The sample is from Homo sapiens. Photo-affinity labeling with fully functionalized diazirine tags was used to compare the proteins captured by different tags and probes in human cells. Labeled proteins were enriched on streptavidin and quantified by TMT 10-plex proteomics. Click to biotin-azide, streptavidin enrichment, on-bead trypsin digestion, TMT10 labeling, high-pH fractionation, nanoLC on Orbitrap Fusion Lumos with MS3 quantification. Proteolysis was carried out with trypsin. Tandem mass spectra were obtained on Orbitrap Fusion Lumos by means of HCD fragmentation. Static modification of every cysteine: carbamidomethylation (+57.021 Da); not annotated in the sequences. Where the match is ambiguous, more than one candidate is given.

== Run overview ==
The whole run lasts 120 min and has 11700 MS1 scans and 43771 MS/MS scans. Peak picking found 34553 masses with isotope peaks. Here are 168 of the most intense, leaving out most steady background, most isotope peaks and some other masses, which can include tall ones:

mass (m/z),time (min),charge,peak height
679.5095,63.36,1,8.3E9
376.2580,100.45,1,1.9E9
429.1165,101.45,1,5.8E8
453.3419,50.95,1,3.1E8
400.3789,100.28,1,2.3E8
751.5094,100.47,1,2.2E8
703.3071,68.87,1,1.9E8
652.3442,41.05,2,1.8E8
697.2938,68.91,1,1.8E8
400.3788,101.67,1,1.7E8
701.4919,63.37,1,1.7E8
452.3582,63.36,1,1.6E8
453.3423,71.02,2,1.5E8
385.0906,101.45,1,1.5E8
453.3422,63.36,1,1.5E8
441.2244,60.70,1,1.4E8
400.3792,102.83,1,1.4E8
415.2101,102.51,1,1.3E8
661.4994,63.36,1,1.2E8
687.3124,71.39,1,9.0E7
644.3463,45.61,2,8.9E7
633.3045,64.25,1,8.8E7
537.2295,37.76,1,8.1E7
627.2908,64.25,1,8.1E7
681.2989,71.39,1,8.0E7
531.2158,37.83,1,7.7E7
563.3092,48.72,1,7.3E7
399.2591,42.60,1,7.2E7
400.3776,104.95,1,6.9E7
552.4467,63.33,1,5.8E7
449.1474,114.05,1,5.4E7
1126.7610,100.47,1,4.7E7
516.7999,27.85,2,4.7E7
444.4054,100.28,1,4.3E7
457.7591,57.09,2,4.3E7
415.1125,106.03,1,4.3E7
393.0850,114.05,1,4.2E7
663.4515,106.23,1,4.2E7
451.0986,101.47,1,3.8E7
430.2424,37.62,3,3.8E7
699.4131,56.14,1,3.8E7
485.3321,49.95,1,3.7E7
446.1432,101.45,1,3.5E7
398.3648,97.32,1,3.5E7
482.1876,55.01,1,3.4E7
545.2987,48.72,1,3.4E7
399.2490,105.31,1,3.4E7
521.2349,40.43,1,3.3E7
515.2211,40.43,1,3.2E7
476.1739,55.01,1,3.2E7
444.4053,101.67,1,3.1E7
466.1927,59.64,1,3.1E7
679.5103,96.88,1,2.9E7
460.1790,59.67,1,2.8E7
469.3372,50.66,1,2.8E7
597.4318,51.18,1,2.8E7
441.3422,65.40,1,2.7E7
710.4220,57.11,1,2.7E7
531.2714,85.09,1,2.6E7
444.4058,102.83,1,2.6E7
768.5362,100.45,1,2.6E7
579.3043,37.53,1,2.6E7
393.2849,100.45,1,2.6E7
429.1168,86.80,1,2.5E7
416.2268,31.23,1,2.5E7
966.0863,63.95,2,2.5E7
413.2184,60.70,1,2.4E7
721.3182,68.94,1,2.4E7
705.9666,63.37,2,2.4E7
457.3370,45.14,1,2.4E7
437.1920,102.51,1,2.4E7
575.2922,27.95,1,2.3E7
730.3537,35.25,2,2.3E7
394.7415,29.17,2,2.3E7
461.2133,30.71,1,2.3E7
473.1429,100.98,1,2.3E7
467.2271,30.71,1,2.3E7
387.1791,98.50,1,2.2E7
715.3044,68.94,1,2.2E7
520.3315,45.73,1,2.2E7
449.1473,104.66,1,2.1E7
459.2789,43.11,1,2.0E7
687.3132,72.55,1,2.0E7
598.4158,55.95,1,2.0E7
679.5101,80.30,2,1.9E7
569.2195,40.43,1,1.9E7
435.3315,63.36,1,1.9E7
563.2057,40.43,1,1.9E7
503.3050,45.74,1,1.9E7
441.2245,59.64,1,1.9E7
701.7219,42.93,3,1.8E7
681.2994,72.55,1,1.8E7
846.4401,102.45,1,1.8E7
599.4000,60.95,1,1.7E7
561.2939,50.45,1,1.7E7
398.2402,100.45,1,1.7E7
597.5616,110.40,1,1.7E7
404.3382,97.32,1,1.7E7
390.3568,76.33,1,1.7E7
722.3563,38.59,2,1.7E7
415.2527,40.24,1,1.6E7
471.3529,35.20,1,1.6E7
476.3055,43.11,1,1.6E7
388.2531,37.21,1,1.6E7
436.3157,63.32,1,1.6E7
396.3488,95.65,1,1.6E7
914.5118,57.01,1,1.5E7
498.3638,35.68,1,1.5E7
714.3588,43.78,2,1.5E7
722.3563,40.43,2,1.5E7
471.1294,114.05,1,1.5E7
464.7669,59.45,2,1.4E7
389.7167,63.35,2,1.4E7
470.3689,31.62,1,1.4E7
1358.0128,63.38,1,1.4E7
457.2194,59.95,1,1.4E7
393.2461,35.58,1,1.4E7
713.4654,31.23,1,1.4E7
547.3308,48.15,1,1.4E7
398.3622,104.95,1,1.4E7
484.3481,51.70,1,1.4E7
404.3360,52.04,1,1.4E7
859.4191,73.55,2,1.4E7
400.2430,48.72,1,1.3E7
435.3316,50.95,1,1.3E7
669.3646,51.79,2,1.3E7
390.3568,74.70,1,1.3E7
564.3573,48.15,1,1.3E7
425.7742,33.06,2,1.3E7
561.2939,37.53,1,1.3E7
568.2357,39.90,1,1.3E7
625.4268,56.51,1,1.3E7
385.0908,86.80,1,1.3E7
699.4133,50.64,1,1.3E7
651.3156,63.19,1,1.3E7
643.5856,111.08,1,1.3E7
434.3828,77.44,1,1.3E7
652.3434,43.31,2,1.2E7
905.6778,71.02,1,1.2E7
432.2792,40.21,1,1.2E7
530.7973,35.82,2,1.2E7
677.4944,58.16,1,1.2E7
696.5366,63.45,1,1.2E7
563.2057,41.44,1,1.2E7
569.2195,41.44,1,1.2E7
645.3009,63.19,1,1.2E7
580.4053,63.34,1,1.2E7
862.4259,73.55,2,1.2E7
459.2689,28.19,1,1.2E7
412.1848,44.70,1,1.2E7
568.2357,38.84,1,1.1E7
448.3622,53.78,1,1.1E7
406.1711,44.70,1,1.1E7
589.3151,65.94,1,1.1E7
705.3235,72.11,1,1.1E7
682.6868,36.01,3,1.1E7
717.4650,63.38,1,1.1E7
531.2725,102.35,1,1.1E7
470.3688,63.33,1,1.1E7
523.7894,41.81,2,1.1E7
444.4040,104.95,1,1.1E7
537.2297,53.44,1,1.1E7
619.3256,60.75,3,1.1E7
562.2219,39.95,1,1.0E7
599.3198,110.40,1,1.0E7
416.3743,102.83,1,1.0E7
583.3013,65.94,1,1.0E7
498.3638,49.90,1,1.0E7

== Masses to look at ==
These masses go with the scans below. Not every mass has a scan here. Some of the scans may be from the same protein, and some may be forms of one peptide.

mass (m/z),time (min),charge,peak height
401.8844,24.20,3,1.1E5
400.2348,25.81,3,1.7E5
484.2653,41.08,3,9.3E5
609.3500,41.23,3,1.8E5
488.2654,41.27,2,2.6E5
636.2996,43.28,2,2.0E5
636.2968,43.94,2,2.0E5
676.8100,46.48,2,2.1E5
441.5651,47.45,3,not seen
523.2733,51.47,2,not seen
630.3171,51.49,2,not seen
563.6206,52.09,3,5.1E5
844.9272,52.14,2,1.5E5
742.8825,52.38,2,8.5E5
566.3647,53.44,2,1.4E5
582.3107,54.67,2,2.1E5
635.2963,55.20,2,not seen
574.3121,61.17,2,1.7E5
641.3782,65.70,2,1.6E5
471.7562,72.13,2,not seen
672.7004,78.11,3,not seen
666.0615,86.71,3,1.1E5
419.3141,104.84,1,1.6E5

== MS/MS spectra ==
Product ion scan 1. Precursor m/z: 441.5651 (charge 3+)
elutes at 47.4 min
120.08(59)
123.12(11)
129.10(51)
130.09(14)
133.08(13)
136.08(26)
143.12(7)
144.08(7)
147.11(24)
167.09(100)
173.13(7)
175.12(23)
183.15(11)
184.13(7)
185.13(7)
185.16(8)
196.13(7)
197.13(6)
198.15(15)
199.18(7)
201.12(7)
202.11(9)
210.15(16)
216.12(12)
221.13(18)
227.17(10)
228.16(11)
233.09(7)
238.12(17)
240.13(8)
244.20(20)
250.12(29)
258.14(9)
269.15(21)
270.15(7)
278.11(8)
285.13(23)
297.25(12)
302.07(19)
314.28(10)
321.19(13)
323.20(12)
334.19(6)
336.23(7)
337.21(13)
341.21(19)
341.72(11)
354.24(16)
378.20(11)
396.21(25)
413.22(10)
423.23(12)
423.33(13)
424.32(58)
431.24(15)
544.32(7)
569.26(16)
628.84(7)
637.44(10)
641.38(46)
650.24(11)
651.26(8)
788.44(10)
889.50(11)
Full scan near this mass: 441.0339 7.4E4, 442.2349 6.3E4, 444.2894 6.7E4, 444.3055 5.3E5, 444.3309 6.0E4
Labelled peaks:
  147.11 y1 +K
  431.24 y3 +FH
  216.12 y3++
  544.32 y4 +I
  641.38 y5 +P
  321.19 y5++
  788.44 y6 +F
  889.50 y7 +T
  278.11 b2 +NY
  129.10 y1-H2O
  130.09 y1-NH3
  250.12 a2
  240.13 GVT-H2O internal
  258.14 GVT internal
  120.08 Imm-F
  136.08 Imm-Y
Sequence: NYGVTFPIFHK 0.99

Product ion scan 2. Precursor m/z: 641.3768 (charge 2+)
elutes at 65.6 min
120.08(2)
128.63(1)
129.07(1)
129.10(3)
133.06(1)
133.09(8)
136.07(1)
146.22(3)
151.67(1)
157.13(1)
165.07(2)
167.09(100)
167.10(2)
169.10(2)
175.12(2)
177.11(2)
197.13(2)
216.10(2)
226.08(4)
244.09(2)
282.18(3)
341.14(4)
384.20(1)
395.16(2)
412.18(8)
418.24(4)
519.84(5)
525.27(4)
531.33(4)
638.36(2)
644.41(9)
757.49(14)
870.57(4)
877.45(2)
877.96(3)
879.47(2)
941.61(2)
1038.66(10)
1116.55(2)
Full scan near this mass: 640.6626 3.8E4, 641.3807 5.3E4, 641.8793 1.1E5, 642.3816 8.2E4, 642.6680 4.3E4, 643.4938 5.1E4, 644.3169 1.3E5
Labelled peaks:
  175.12 y1 +R
  531.33 y4 +DLK
  644.41 y5 +I
  757.49 y6 +I
  525.27 b6
  638.36 b7 +I
  282.18 a3
Sequence: [Gln->pyro-Glu]-QVVTGGIIDLKR 0.90

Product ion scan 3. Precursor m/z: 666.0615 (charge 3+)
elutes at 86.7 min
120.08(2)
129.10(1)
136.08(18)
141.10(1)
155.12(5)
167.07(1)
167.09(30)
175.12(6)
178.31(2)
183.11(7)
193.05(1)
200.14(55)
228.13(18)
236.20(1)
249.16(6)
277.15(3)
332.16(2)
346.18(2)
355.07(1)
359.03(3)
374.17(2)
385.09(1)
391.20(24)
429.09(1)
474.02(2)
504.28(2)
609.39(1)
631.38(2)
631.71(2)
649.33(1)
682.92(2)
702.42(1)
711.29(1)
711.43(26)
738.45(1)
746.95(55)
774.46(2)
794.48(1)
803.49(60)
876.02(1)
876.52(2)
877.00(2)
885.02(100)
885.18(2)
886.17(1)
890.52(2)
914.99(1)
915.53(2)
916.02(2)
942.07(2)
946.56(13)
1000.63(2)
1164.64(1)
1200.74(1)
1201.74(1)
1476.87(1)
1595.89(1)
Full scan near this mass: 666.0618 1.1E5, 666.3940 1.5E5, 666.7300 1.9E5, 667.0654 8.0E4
Labelled peaks:
  175.12 y1 +R
  609.39 y10++
  682.92 y11++ +F
  711.43 y12++ +G
  746.95 y13++ +A
  803.49 y14++ +I
  885.02 y15++ +Y
  228.13 b2 +NL
  391.20 b3 +Y
  504.28 b4 +I
  774.46 y6-NH3
  1000.63 y8-NH3
  1200.74 y10-NH3
  794.48 y14-H2O++
  876.02 y15-H2O++
  876.52 y15-NH3++
  374.17 b3-NH3
  200.14 a2
  249.16 LY-CO internal
  277.15 LY internal
  120.08 Imm-F
  136.08 Imm-Y
  1201.74 y10-NH3 isotope
Sequence: NLYIAGFSLLLSFLLRR 0.90

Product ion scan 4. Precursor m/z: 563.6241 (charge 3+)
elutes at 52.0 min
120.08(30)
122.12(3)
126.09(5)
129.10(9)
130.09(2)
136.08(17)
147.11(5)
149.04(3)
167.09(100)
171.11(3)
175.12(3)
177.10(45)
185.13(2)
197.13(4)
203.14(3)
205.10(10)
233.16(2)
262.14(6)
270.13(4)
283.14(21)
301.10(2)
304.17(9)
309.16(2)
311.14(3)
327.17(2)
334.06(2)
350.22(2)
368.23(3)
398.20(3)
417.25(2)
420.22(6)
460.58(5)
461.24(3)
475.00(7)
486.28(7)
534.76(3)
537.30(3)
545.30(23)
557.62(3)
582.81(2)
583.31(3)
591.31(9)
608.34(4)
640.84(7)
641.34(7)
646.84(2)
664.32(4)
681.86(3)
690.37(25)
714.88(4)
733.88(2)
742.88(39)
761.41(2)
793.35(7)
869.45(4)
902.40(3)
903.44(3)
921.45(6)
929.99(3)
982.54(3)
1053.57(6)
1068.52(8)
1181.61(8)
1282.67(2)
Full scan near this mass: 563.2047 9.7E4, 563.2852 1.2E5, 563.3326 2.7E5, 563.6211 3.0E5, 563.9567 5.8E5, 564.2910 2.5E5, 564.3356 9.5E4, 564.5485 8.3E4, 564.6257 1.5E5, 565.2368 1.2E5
Labelled peaks:
  147.11 y1 +K
  262.14 y2 +D
  664.32 y6
  793.35 y7 +E
  921.45 y8 +K
  1068.52 y9 +F
  534.76 y9++
  1181.61 y10 +L
  591.31 y10++
  640.84 y11++ +V
  742.88 y13++ +GF
  205.10 b2 +GF
  129.10 y1-H2O
  130.09 y1-NH3
  903.44 y8-H2O
  733.88 y13-H2O++
  177.10 a2
  557.62 precursor-H2O+++
  304.17 GFV internal
  417.25 GFVL internal
  120.08 Imm-F
  641.34 y11++ isotope
Sequence: GFGFVLFKESESVDK 0.90

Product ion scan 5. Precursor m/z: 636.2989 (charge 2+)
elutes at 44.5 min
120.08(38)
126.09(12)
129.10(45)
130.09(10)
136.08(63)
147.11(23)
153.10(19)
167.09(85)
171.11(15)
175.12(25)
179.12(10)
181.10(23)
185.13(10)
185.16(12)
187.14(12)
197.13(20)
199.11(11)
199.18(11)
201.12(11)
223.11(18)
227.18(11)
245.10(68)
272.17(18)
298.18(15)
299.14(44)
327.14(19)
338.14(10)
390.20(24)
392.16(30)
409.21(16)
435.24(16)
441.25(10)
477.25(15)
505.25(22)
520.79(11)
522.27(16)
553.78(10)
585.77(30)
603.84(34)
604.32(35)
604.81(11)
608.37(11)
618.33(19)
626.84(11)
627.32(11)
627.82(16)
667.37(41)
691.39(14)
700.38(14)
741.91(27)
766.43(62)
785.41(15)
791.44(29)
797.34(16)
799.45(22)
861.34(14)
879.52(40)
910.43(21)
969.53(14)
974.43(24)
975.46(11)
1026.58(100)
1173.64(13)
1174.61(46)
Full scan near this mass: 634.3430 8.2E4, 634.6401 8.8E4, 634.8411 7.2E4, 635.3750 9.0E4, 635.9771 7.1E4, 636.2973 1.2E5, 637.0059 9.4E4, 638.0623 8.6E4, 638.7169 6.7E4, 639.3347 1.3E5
Labelled peaks:
  175.12 y1 +R
  861.34 y6
  974.43 y7 +L
  199.11 b2 +TP
  298.18 b3 +V
  797.34 y6-CH4SO
  910.43 y7-CH4SO
  181.10 b2-H2O
  171.11 a2
  120.08 Imm-F
Sequence: TPVLM[Oxidation]NFM[Oxidation]MR 0.40 / TPVLM[Oxidation]NFMM[Oxidation]R 0.35 / TPVLMNFM[Oxidation]M[Oxidation]R 0.15
Localization is not certain.

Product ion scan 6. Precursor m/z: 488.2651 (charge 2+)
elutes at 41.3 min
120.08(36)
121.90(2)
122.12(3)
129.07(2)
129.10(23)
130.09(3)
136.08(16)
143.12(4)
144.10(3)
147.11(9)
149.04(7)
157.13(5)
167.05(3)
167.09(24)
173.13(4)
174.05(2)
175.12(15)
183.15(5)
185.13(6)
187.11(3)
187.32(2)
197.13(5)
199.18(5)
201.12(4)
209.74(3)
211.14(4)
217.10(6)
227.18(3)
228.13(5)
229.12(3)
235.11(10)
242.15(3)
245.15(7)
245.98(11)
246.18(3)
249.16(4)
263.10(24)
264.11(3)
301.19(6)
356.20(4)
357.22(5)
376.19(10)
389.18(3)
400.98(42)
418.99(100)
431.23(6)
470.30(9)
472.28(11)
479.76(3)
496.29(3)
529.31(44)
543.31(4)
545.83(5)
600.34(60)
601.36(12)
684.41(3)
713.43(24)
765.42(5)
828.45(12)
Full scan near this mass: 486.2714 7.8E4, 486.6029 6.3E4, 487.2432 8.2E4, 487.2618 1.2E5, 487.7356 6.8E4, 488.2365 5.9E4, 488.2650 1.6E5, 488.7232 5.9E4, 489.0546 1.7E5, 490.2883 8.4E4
Labelled peaks:
  175.12 y1 +R
  472.28 y4 +PSI
  529.31 y5 +G
  600.34 y6 +A
  713.43 y7 +I
  357.22 y7++
  828.45 y8 +D
  263.10 b2 +FD
  376.19 b3 +I
  228.13 y4-NH3++
  235.11 a2
  242.15 IAG internal
  120.08 Imm-F
Sequence: FDIAGPSIR 0.99

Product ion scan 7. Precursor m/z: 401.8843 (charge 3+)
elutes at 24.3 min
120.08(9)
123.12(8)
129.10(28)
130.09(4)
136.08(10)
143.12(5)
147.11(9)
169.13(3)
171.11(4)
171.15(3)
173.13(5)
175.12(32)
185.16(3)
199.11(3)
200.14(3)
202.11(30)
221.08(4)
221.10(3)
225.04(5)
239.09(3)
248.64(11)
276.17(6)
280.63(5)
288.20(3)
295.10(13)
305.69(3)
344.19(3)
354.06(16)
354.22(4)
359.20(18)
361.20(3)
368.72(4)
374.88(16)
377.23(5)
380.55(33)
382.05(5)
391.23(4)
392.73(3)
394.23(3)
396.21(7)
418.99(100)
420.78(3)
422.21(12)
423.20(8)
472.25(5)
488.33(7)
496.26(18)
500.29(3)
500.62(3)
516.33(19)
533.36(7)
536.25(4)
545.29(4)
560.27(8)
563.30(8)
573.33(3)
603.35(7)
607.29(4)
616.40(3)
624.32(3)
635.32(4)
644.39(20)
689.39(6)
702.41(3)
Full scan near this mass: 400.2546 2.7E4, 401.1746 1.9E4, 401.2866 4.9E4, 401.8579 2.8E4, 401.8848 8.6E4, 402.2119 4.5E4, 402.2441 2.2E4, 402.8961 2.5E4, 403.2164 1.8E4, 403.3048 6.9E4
Labelled peaks:
  175.12 y1 +R
  276.17 y2 +T
  423.20 y3 +M[Oxidation]
  560.27 y4 +H
  280.63 y4++
  516.33 b4
  644.39 b5 +Q
  391.23 b6++ +H
  359.20 y3-CH4SO
  496.26 y4-CH4SO
  248.64 y4-CH4SO++
  624.32 y5-CH4SO
  120.08 b2-NH3++
  488.33 a4
  380.55 precursor-CH4SO+++
  396.21 precursor-NH3+++
Sequence: RVFLQHM[Oxidation]TR 0.98

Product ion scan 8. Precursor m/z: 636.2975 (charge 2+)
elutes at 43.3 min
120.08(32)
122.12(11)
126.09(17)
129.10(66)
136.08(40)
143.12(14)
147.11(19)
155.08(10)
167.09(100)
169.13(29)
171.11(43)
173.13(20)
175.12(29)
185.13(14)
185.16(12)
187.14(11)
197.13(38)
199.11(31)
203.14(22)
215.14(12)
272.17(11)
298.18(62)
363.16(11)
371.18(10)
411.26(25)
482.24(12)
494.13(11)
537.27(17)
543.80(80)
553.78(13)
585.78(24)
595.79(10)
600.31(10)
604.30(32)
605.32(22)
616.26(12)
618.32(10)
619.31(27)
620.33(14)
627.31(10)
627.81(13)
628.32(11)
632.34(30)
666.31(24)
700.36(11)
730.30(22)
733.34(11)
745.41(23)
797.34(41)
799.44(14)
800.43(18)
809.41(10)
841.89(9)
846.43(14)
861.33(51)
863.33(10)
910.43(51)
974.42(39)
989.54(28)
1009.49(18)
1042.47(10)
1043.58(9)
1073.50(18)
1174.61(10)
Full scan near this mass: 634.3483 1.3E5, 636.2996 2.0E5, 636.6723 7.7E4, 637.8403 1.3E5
Labelled peaks:
  175.12 y1 +R
  616.26 y4 +FM[Oxidation]M[Oxidation]
  730.30 y5 +N
  861.33 y6 +M
  974.42 y7 +L
  1073.50 y8 +V
  585.78 y9++ +P
  199.11 b2 +TP
  298.18 b3 +V
  411.26 b4 +L
  666.31 y5-CH4SO
  797.34 y6-CH4SO
  910.43 y7-CH4SO
  1009.49 y8-CH4SO
  171.11 a2
  604.30 precursor-CH4SO++
  120.08 Imm-F
Sequence: TPVLMNFM[Oxidation]M[Oxidation]R 0.99

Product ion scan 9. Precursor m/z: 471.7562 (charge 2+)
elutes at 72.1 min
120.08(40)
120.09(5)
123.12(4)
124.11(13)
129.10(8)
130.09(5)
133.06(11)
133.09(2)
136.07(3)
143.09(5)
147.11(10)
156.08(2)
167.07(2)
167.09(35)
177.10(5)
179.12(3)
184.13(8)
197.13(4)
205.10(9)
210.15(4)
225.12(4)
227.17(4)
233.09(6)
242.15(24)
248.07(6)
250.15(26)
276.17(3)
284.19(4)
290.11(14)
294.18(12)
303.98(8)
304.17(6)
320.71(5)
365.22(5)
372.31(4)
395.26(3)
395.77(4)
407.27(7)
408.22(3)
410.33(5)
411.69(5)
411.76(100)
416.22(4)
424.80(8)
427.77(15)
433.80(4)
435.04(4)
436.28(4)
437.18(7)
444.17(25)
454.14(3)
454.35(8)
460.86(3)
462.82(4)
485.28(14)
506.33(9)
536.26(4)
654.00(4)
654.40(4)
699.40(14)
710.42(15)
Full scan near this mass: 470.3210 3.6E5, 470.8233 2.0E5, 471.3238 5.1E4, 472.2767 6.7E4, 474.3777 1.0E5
Labelled peaks:
  147.11 y1 +K
  294.18 y2 +F
  407.27 y3 +L
  506.33 y4 +V
  710.42 y6 +GF
  233.09 b2 +[Formyl]-GF
  290.11 b3 +G
  437.18 b4 +F
  536.26 b5 +V
  129.10 y1-H2O
  130.09 y1-NH3
  276.17 y2-H2O
  205.10 a2
  304.17 GFV internal
  120.08 Imm-F
Sequence: [Formyl]-GFGFVLFK 0.90

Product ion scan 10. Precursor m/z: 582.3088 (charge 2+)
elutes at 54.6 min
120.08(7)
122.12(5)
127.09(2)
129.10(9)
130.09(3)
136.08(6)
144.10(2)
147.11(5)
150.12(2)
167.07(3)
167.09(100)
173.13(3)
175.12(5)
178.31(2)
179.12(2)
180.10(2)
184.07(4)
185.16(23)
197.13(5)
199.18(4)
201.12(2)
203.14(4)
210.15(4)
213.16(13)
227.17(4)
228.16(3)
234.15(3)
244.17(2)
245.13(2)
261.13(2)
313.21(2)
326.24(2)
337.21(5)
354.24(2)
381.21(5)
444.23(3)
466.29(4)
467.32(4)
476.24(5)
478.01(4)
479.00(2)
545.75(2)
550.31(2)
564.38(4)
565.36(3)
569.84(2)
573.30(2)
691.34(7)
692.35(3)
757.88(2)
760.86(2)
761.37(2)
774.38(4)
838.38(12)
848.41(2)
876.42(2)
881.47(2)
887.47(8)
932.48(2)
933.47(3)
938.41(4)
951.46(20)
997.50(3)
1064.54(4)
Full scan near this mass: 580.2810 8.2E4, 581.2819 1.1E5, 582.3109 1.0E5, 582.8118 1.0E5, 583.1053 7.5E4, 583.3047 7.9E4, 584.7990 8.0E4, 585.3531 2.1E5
Labelled peaks:
  147.11 y1 +K
  234.15 y2 +S
  381.21 y3 +F
  691.34 y5 +YF
  838.38 y6 +M[Oxidation]
  951.46 y7 +I
  476.24 y7++
  1064.54 y8 +L
  213.16 b2 +VL
  326.24 b3 +I
  129.10 y1-H2O
  130.09 y1-NH3
  774.38 y6-CH4SO
  887.47 y7-CH4SO
  444.23 y7-CH4SO++
  185.16 a2
  550.31 precursor-CH4SO++
  573.30 precursor-H2O++
  120.08 Imm-F
  136.08 Imm-Y
Sequence: VLIM[Oxidation]YFFSK 0.99

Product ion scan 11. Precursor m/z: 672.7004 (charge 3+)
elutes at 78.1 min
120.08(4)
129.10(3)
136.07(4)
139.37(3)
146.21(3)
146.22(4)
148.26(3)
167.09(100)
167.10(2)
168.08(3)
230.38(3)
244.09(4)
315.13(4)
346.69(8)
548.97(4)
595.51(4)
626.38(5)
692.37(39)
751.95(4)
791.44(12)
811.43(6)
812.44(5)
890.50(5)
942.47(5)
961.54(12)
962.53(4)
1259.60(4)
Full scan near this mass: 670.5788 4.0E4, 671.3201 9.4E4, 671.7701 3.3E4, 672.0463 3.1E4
Labelled peaks:
  692.37 y6
  346.69 y6++
  791.44 y7 +V
  890.50 y8 +V
  961.54 y9 +A
  244.09 b3 +DAG
  315.13 b4 +A
  811.43 b10
  942.47 b11 +M
  136.07 Imm-Y
Sequence: DAGAGLLAAAMIAVVPGYISR 0.90

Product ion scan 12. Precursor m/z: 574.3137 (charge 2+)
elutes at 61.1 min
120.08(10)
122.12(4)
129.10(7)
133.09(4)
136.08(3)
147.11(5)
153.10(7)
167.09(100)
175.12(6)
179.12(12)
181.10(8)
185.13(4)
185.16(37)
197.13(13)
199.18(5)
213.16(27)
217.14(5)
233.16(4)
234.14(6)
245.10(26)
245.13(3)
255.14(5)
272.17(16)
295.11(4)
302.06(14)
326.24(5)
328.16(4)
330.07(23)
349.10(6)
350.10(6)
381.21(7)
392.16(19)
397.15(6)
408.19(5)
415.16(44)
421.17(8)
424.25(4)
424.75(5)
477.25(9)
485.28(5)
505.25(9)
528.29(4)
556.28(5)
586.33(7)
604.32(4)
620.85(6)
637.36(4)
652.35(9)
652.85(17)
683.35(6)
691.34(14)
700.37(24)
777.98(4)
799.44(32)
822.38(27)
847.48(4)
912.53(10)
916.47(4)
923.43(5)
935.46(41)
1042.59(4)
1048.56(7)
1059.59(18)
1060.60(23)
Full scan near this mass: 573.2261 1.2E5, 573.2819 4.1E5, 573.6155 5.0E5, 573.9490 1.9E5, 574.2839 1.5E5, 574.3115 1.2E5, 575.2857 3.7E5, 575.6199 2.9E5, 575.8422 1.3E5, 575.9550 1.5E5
Relative to scan 10, the neutral mass is about 15.99 Da lighter. Recurring here: that scan's b2, b3, y1, y2, y3 and y5. Shifted by that mass: scan 10's y6 to 822.38, y7 to 935.46, y8 to 1048.56.
Labelled peaks:
  147.11 y1 +K
  234.14 y2 +S
  381.21 y3 +F
  691.34 y5 +YF
  822.38 y6 +M
  935.46 y7 +I
  1048.56 y8 +L
  213.16 b2 +VL
  326.24 b3 +I
  129.10 y1-H2O
  185.16 a2
  408.19 IMY internal
  120.08 Imm-F
  136.08 Imm-Y
Sequence: VLIMYFFSK 0.99

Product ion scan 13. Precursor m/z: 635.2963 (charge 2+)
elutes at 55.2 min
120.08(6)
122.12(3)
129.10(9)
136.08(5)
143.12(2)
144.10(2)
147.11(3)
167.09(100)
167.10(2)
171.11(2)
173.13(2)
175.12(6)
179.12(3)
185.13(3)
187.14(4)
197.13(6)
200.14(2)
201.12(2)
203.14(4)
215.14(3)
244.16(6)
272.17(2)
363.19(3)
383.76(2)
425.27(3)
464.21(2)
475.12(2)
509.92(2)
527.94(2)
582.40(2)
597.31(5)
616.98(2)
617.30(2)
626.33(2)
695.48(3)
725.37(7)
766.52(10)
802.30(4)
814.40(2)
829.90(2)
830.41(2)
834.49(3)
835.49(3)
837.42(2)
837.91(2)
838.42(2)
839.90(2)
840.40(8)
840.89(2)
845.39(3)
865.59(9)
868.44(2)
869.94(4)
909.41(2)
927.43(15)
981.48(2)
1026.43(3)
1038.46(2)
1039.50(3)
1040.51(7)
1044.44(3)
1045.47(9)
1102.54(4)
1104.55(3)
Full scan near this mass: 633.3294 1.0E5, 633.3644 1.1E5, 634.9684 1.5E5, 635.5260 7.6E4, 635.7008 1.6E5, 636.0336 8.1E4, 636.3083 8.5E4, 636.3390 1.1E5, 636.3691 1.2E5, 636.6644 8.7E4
Labelled peaks: no ion series assigned
Sequence: not identified

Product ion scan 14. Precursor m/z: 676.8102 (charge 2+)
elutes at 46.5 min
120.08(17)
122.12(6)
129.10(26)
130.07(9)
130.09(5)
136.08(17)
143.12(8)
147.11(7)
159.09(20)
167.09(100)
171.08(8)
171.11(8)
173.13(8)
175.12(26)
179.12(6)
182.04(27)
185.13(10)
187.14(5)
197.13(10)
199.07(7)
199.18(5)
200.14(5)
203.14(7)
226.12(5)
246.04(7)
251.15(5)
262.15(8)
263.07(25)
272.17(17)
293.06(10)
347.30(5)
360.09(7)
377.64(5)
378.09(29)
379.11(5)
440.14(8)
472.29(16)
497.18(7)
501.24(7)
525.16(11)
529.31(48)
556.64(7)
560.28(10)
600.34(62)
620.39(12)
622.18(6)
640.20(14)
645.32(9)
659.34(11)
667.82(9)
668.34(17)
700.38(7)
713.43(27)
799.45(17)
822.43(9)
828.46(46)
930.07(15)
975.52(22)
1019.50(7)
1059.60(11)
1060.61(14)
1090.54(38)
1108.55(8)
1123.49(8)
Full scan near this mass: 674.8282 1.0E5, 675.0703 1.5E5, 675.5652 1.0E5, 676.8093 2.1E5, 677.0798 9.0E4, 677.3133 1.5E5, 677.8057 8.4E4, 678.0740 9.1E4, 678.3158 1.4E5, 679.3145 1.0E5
Compared with scan 6, the neutral mass is about 377.09 Da heavier. Recurring here: scan 6's y1, y4, y5, y6, y7 and y8. Shifted by that mass: that scan's b2 to 640.20 (b5 here).
Labelled peaks:
  175.12 y1 +R
  472.29 y4 +PSI
  529.31 y5 +G
  600.34 y6 +A
  713.43 y7 +I
  828.46 y8 +D
  975.52 y9 +F
  1090.54 y10 +D
  263.07 b2 +DM[Oxidation]
  378.09 b3 +D
  525.16 b4 +F
  640.20 b5 +D
  199.07 b2-CH4SO
  360.09 b3-H2O
  622.18 b5-H2O
  185.13 IA internal
  120.08 Imm-F
Sequence: DM[Oxidation]DFDIAGPSIR 0.99

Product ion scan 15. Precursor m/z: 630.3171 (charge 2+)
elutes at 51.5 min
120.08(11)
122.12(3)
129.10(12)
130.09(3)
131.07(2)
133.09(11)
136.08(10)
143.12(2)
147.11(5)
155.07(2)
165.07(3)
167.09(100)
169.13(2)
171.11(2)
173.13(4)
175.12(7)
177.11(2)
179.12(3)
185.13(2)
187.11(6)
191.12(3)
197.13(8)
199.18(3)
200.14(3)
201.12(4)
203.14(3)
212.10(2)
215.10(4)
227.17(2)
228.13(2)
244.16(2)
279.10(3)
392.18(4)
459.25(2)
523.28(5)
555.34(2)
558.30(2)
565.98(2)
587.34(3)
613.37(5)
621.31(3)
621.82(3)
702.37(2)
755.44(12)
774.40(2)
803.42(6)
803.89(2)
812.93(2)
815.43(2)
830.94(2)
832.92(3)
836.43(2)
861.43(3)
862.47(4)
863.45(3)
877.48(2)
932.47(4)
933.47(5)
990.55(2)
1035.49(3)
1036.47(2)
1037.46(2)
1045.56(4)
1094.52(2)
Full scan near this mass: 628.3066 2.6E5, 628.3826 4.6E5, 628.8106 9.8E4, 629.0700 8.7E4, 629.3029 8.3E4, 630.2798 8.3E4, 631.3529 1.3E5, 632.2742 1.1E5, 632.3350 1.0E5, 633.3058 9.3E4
Labelled peaks:
  175.12 y1 +R
  459.25 y3 +HF
  587.34 y4 +K
  702.37 y5 +D
  803.42 y6 +T
  932.47 y7 +E
  1045.56 y8 +L
  523.28 y8++
  215.10 b2 +DV
  187.11 a2
  621.31 precursor-H2O++
  621.82 precursor-NH3++
  120.08 Imm-F
  933.47 y7 isotope
Sequence: DVLETDKHFR 0.90

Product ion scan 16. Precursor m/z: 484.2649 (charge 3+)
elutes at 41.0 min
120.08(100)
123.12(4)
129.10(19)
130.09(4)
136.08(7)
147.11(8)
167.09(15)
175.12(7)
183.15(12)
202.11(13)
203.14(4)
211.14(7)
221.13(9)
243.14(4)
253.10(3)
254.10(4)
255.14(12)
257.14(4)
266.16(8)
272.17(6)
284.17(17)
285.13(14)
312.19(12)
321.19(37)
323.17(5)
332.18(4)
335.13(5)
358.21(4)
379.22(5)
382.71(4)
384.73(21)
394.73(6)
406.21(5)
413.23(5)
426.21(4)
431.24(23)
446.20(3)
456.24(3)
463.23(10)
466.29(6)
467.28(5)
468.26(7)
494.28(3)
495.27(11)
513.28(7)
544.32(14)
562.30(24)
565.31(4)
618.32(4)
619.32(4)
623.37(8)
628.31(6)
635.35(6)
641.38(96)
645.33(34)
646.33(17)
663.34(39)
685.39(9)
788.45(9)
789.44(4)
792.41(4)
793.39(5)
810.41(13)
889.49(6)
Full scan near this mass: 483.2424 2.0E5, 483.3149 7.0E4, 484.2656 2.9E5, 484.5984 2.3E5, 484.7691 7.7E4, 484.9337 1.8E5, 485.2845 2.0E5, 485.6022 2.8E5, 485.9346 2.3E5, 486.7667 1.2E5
Against scan 1, this peptide measures about 128.10 Da heavier. Shared peaks include scan 1's y1, y3, y4, y5, y5++, y6 and y7. Moved by the same mass: scan 1's b2 to 406.21 (b3 here).
Labelled peaks:
  147.11 y1 +K
  284.17 y2 +H
  431.24 y3 +F
  544.32 y4 +I
  641.38 y5 +P
  321.19 y5++
  788.45 y6 +F
  394.73 y6++
  889.49 y7 +T
  243.14 b2 +KN
  406.21 b3 +Y
  463.23 b4 +G
  562.30 b5 +V
  663.34 b6 +T
  332.18 b6++
  810.41 b7 +F
  129.10 y1-H2O
  130.09 y1-NH3
  266.16 y2-H2O
  413.23 y3-H2O
  446.20 b4-NH3
  645.33 b6-H2O
  323.17 b6-H2O++
  792.41 b7-H2O
  793.39 b7-NH3
  635.35 a6
  183.15 PI-CO internal
  211.14 PI internal
  257.14 FH-CO internal
  285.13 FH internal
  335.13 NYG internal
  358.21 FPI internal
  495.27 PIFH internal
  120.08 Imm-F
  136.08 Imm-Y
Sequence: KNYGVTFPIFHK 0.99

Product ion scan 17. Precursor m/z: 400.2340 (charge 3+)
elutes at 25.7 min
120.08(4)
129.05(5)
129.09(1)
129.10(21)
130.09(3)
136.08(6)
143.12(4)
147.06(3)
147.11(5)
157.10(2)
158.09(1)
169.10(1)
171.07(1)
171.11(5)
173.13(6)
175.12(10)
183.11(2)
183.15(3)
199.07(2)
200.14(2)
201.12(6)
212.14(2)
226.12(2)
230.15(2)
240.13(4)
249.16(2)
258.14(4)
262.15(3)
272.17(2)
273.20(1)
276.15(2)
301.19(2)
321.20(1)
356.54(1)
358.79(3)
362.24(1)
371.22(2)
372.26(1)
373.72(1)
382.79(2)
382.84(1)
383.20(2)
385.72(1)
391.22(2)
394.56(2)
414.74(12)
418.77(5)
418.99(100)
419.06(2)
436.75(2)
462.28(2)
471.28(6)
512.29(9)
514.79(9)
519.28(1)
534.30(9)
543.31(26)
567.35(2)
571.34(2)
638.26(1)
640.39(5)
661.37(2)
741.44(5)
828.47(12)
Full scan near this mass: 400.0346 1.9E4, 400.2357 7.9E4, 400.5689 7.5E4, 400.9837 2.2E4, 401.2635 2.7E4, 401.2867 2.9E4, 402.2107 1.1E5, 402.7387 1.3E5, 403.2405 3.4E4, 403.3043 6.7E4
Labelled peaks:
  175.12 y1 +R
  262.15 y2 +S
  512.29 y4 +LH
  640.39 y5 +K
  741.44 y6 +T
  371.22 y6++
  828.47 y7 +S
  414.74 y7++
  471.28 y8++ +L
  514.79 y9++ +S
  543.31 y10++ +G
  171.11 b2 +LG
  258.14 b3 +S
  158.09 y1-NH3
  534.30 y10-H2O++
  240.13 b3-H2O
  143.12 a2
  230.15 a3
  394.56 precursor-NH3+++
Sequence: LGSLSTKLHSR 0.99

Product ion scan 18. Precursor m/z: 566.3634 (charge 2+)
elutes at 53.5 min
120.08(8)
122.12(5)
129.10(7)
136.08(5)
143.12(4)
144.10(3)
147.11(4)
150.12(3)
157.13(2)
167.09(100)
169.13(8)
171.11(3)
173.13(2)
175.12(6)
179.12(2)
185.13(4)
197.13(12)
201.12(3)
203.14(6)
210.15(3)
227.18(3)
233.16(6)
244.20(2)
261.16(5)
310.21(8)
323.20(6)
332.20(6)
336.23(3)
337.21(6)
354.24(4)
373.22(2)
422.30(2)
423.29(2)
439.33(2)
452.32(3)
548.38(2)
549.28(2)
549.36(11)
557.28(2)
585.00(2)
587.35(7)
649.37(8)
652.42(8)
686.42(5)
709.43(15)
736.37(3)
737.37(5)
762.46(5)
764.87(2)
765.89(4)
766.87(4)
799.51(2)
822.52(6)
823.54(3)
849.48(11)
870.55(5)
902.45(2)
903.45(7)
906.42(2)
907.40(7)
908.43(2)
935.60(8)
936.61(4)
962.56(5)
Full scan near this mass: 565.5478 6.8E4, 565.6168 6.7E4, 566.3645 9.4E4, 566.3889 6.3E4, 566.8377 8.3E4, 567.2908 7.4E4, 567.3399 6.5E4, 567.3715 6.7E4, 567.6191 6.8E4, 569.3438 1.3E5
Labelled peaks:
  175.12 y1 +R
  652.42 y6
  709.43 y7 +G
  822.52 y8 +L
  935.60 y9 +L
  197.13 b2 +PV
  310.21 b3 +L
  423.29 b4 +L
  179.12 b2-H2O
  169.13 a2
Sequence: PVLLGPPLLGR 0.99

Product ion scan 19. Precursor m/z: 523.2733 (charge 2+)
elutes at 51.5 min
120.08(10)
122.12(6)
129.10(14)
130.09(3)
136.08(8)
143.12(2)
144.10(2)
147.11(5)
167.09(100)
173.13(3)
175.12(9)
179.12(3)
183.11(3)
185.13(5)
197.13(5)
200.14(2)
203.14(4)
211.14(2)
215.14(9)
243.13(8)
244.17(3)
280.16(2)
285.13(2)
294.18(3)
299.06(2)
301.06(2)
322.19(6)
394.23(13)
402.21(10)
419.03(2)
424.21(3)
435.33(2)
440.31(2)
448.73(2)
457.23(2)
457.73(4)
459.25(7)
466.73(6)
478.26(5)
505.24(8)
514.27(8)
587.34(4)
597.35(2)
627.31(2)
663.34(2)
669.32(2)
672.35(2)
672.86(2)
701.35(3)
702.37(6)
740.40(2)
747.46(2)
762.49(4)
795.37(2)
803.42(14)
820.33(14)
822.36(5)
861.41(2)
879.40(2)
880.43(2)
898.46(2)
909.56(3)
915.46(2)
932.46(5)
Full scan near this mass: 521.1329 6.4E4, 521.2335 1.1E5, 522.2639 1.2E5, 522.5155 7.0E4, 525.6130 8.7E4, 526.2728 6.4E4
Compared with scan 15, this peptide measures about 214.09 Da lighter. Shared peaks include that scan's y1, y3, y4, y5, y6 and y7.
Labelled peaks:
  175.12 y1 +R
  322.19 y2 +F
  459.25 y3 +H
  587.34 y4 +K
  294.18 y4++
  702.37 y5 +D
  803.42 y6 +T
  402.21 y6++
  932.46 y7 +E
  466.73 y7++
  243.13 b2 +LE
  457.73 y7-H2O++
  215.14 a2
  514.27 precursor-H2O++
  120.08 Imm-F
Sequence: LETDKHFR 0.99

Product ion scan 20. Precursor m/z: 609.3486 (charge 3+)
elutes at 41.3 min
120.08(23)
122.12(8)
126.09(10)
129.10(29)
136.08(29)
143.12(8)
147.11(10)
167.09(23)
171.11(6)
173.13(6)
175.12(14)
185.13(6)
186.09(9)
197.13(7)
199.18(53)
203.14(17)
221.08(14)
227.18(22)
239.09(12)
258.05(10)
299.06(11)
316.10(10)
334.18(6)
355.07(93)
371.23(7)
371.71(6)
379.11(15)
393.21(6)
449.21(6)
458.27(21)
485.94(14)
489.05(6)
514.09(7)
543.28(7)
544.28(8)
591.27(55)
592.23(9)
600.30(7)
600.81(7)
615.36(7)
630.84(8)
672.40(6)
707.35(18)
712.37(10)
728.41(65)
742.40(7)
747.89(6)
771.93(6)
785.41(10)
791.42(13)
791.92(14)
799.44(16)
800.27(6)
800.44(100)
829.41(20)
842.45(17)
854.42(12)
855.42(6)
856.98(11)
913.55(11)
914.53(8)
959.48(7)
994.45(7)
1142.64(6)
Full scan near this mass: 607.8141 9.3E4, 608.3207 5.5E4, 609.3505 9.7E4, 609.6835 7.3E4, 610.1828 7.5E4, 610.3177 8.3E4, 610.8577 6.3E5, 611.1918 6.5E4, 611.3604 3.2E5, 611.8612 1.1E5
Labelled peaks:
  175.12 y1 +R
  458.27 y4 +PVS
  672.40 y6 +TL
  913.55 y8 +LQ
  615.36 y11++ +STK
  728.41 y13++ +PE
  771.93 y14++ +S
  800.44 y15++ +G
  856.98 y16++ +L
  227.18 b2 +LL
  371.23 b4 +GS
  785.41 b8
  791.92 y15-NH3++
  199.18 a2
  543.28 PESTK internal
Sequence: LLGSPESTKLQTLPVSR 0.99

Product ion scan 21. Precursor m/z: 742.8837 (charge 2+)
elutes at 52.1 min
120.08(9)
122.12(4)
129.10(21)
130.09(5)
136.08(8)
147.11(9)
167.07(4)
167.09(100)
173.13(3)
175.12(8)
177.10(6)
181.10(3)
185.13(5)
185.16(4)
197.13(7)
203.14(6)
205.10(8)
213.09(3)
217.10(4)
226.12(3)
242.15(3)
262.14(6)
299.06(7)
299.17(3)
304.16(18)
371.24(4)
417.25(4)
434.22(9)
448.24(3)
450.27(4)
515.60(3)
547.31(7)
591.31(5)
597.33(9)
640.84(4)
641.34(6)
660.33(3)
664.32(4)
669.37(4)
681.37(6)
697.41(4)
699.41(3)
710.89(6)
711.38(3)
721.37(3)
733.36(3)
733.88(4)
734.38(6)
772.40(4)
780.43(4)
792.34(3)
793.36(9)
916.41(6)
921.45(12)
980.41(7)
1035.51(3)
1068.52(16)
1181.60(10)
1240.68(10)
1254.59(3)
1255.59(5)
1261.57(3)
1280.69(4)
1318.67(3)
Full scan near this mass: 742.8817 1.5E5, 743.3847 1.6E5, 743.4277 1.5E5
Compared with scan 4, the neutral mass is about 204.10 Da lighter. Shared peaks include that scan's y2, y6, y7, y8, y9, y10, y10++ and y11++.
Labelled peaks:
  147.11 y1 +K
  262.14 y2 +D
  448.24 y4 +SV
  664.32 y6 +SE
  793.36 y7 +E
  921.45 y8 +K
  1068.52 y9 +F
  1181.60 y10 +L
  591.31 y10++
  1280.69 y11 +V
  640.84 y11++
  205.10 b2 +GF
  304.16 b3 +V
  417.25 b4 +L
  129.10 y1-H2O
  130.09 y1-NH3
  177.10 a2
  733.88 precursor-H2O++
  734.38 precursor-NH3++
  120.08 Imm-F
  641.34 y11++ isotope
Sequence: GFVLFKESESVDK 0.99

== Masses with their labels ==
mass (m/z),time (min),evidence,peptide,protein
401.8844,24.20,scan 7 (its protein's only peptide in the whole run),RVFLQHM[Oxidation]TR,ERMP1 (rests on one peptide)
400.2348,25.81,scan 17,LGSLSTKLHSR,PLIN2
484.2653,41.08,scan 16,KNYGVTFPIFHK,GPX8
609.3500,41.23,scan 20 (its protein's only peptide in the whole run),LLGSPESTKLQTLPVSR,RFT1 (rests on one peptide)
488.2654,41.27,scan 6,FDIAGPSIR,VDAC1
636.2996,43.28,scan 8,TPVLMNFM[Oxidation]M[Oxidation]R,GHITM
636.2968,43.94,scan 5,TPVLM[Oxidation]NFM[Oxidation]MR (site uncertain),GHITM
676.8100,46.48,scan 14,DM[Oxidation]DFDIAGPSIR,VDAC1
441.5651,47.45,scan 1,NYGVTFPIFHK,GPX8
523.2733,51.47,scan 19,LETDKHFR,NUCB2
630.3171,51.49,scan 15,DVLETDKHFR,NUCB2
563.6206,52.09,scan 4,GFGFVLFKESESVDK,HNRNPD
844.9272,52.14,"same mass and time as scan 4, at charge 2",GFGFVLFKESESVDK,HNRNPD
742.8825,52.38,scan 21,GFVLFKESESVDK,HNRNPD
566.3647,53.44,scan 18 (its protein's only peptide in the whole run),PVLLGPPLLGR,SLC16A1 (rests on one peptide)
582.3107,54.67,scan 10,VLIM[Oxidation]YFFSK,NDC1
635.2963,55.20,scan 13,not assigned,-
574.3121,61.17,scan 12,VLIMYFFSK,NDC1
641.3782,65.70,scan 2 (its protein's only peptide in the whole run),[Gln->pyro-Glu]-QVVTGGIIDLKR,MACF1 (rests on one peptide)
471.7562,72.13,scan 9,[Formyl]-GFGFVLFK,HNRNPD (or a close relative)
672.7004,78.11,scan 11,DAGAGLLAAAMIAVVPGYISR,STT3A
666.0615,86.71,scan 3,NLYIAGFSLLLSFLLRR,BCAP31
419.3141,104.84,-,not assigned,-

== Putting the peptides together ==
- Scans 1 and 16: 2 peptides of Probable glutathione peroxidase 8 (GPX8, Q8TED1). These scans cover residues 128-139 of its 209 residues.
- Scans 4, 9 and 21: 3 peptides of Heterogeneous nuclear ribonucleoprotein D0 (HNRNPD, Q14103). These scans cover residues 139-153 of its 355 residues. 1 of the peptides could also come from a close relative.
- Scans 6 and 14: 2 peptides of Non-selective voltage-gated ion channel VDAC1 (VDAC1, P21796). These scans cover residues 128-139 of its 283 residues.
- Scans 15 and 19: 2 peptides of Nucleobindin-2 (NUCB2, P80303). These scans cover residues 63-72 of its 420 residues.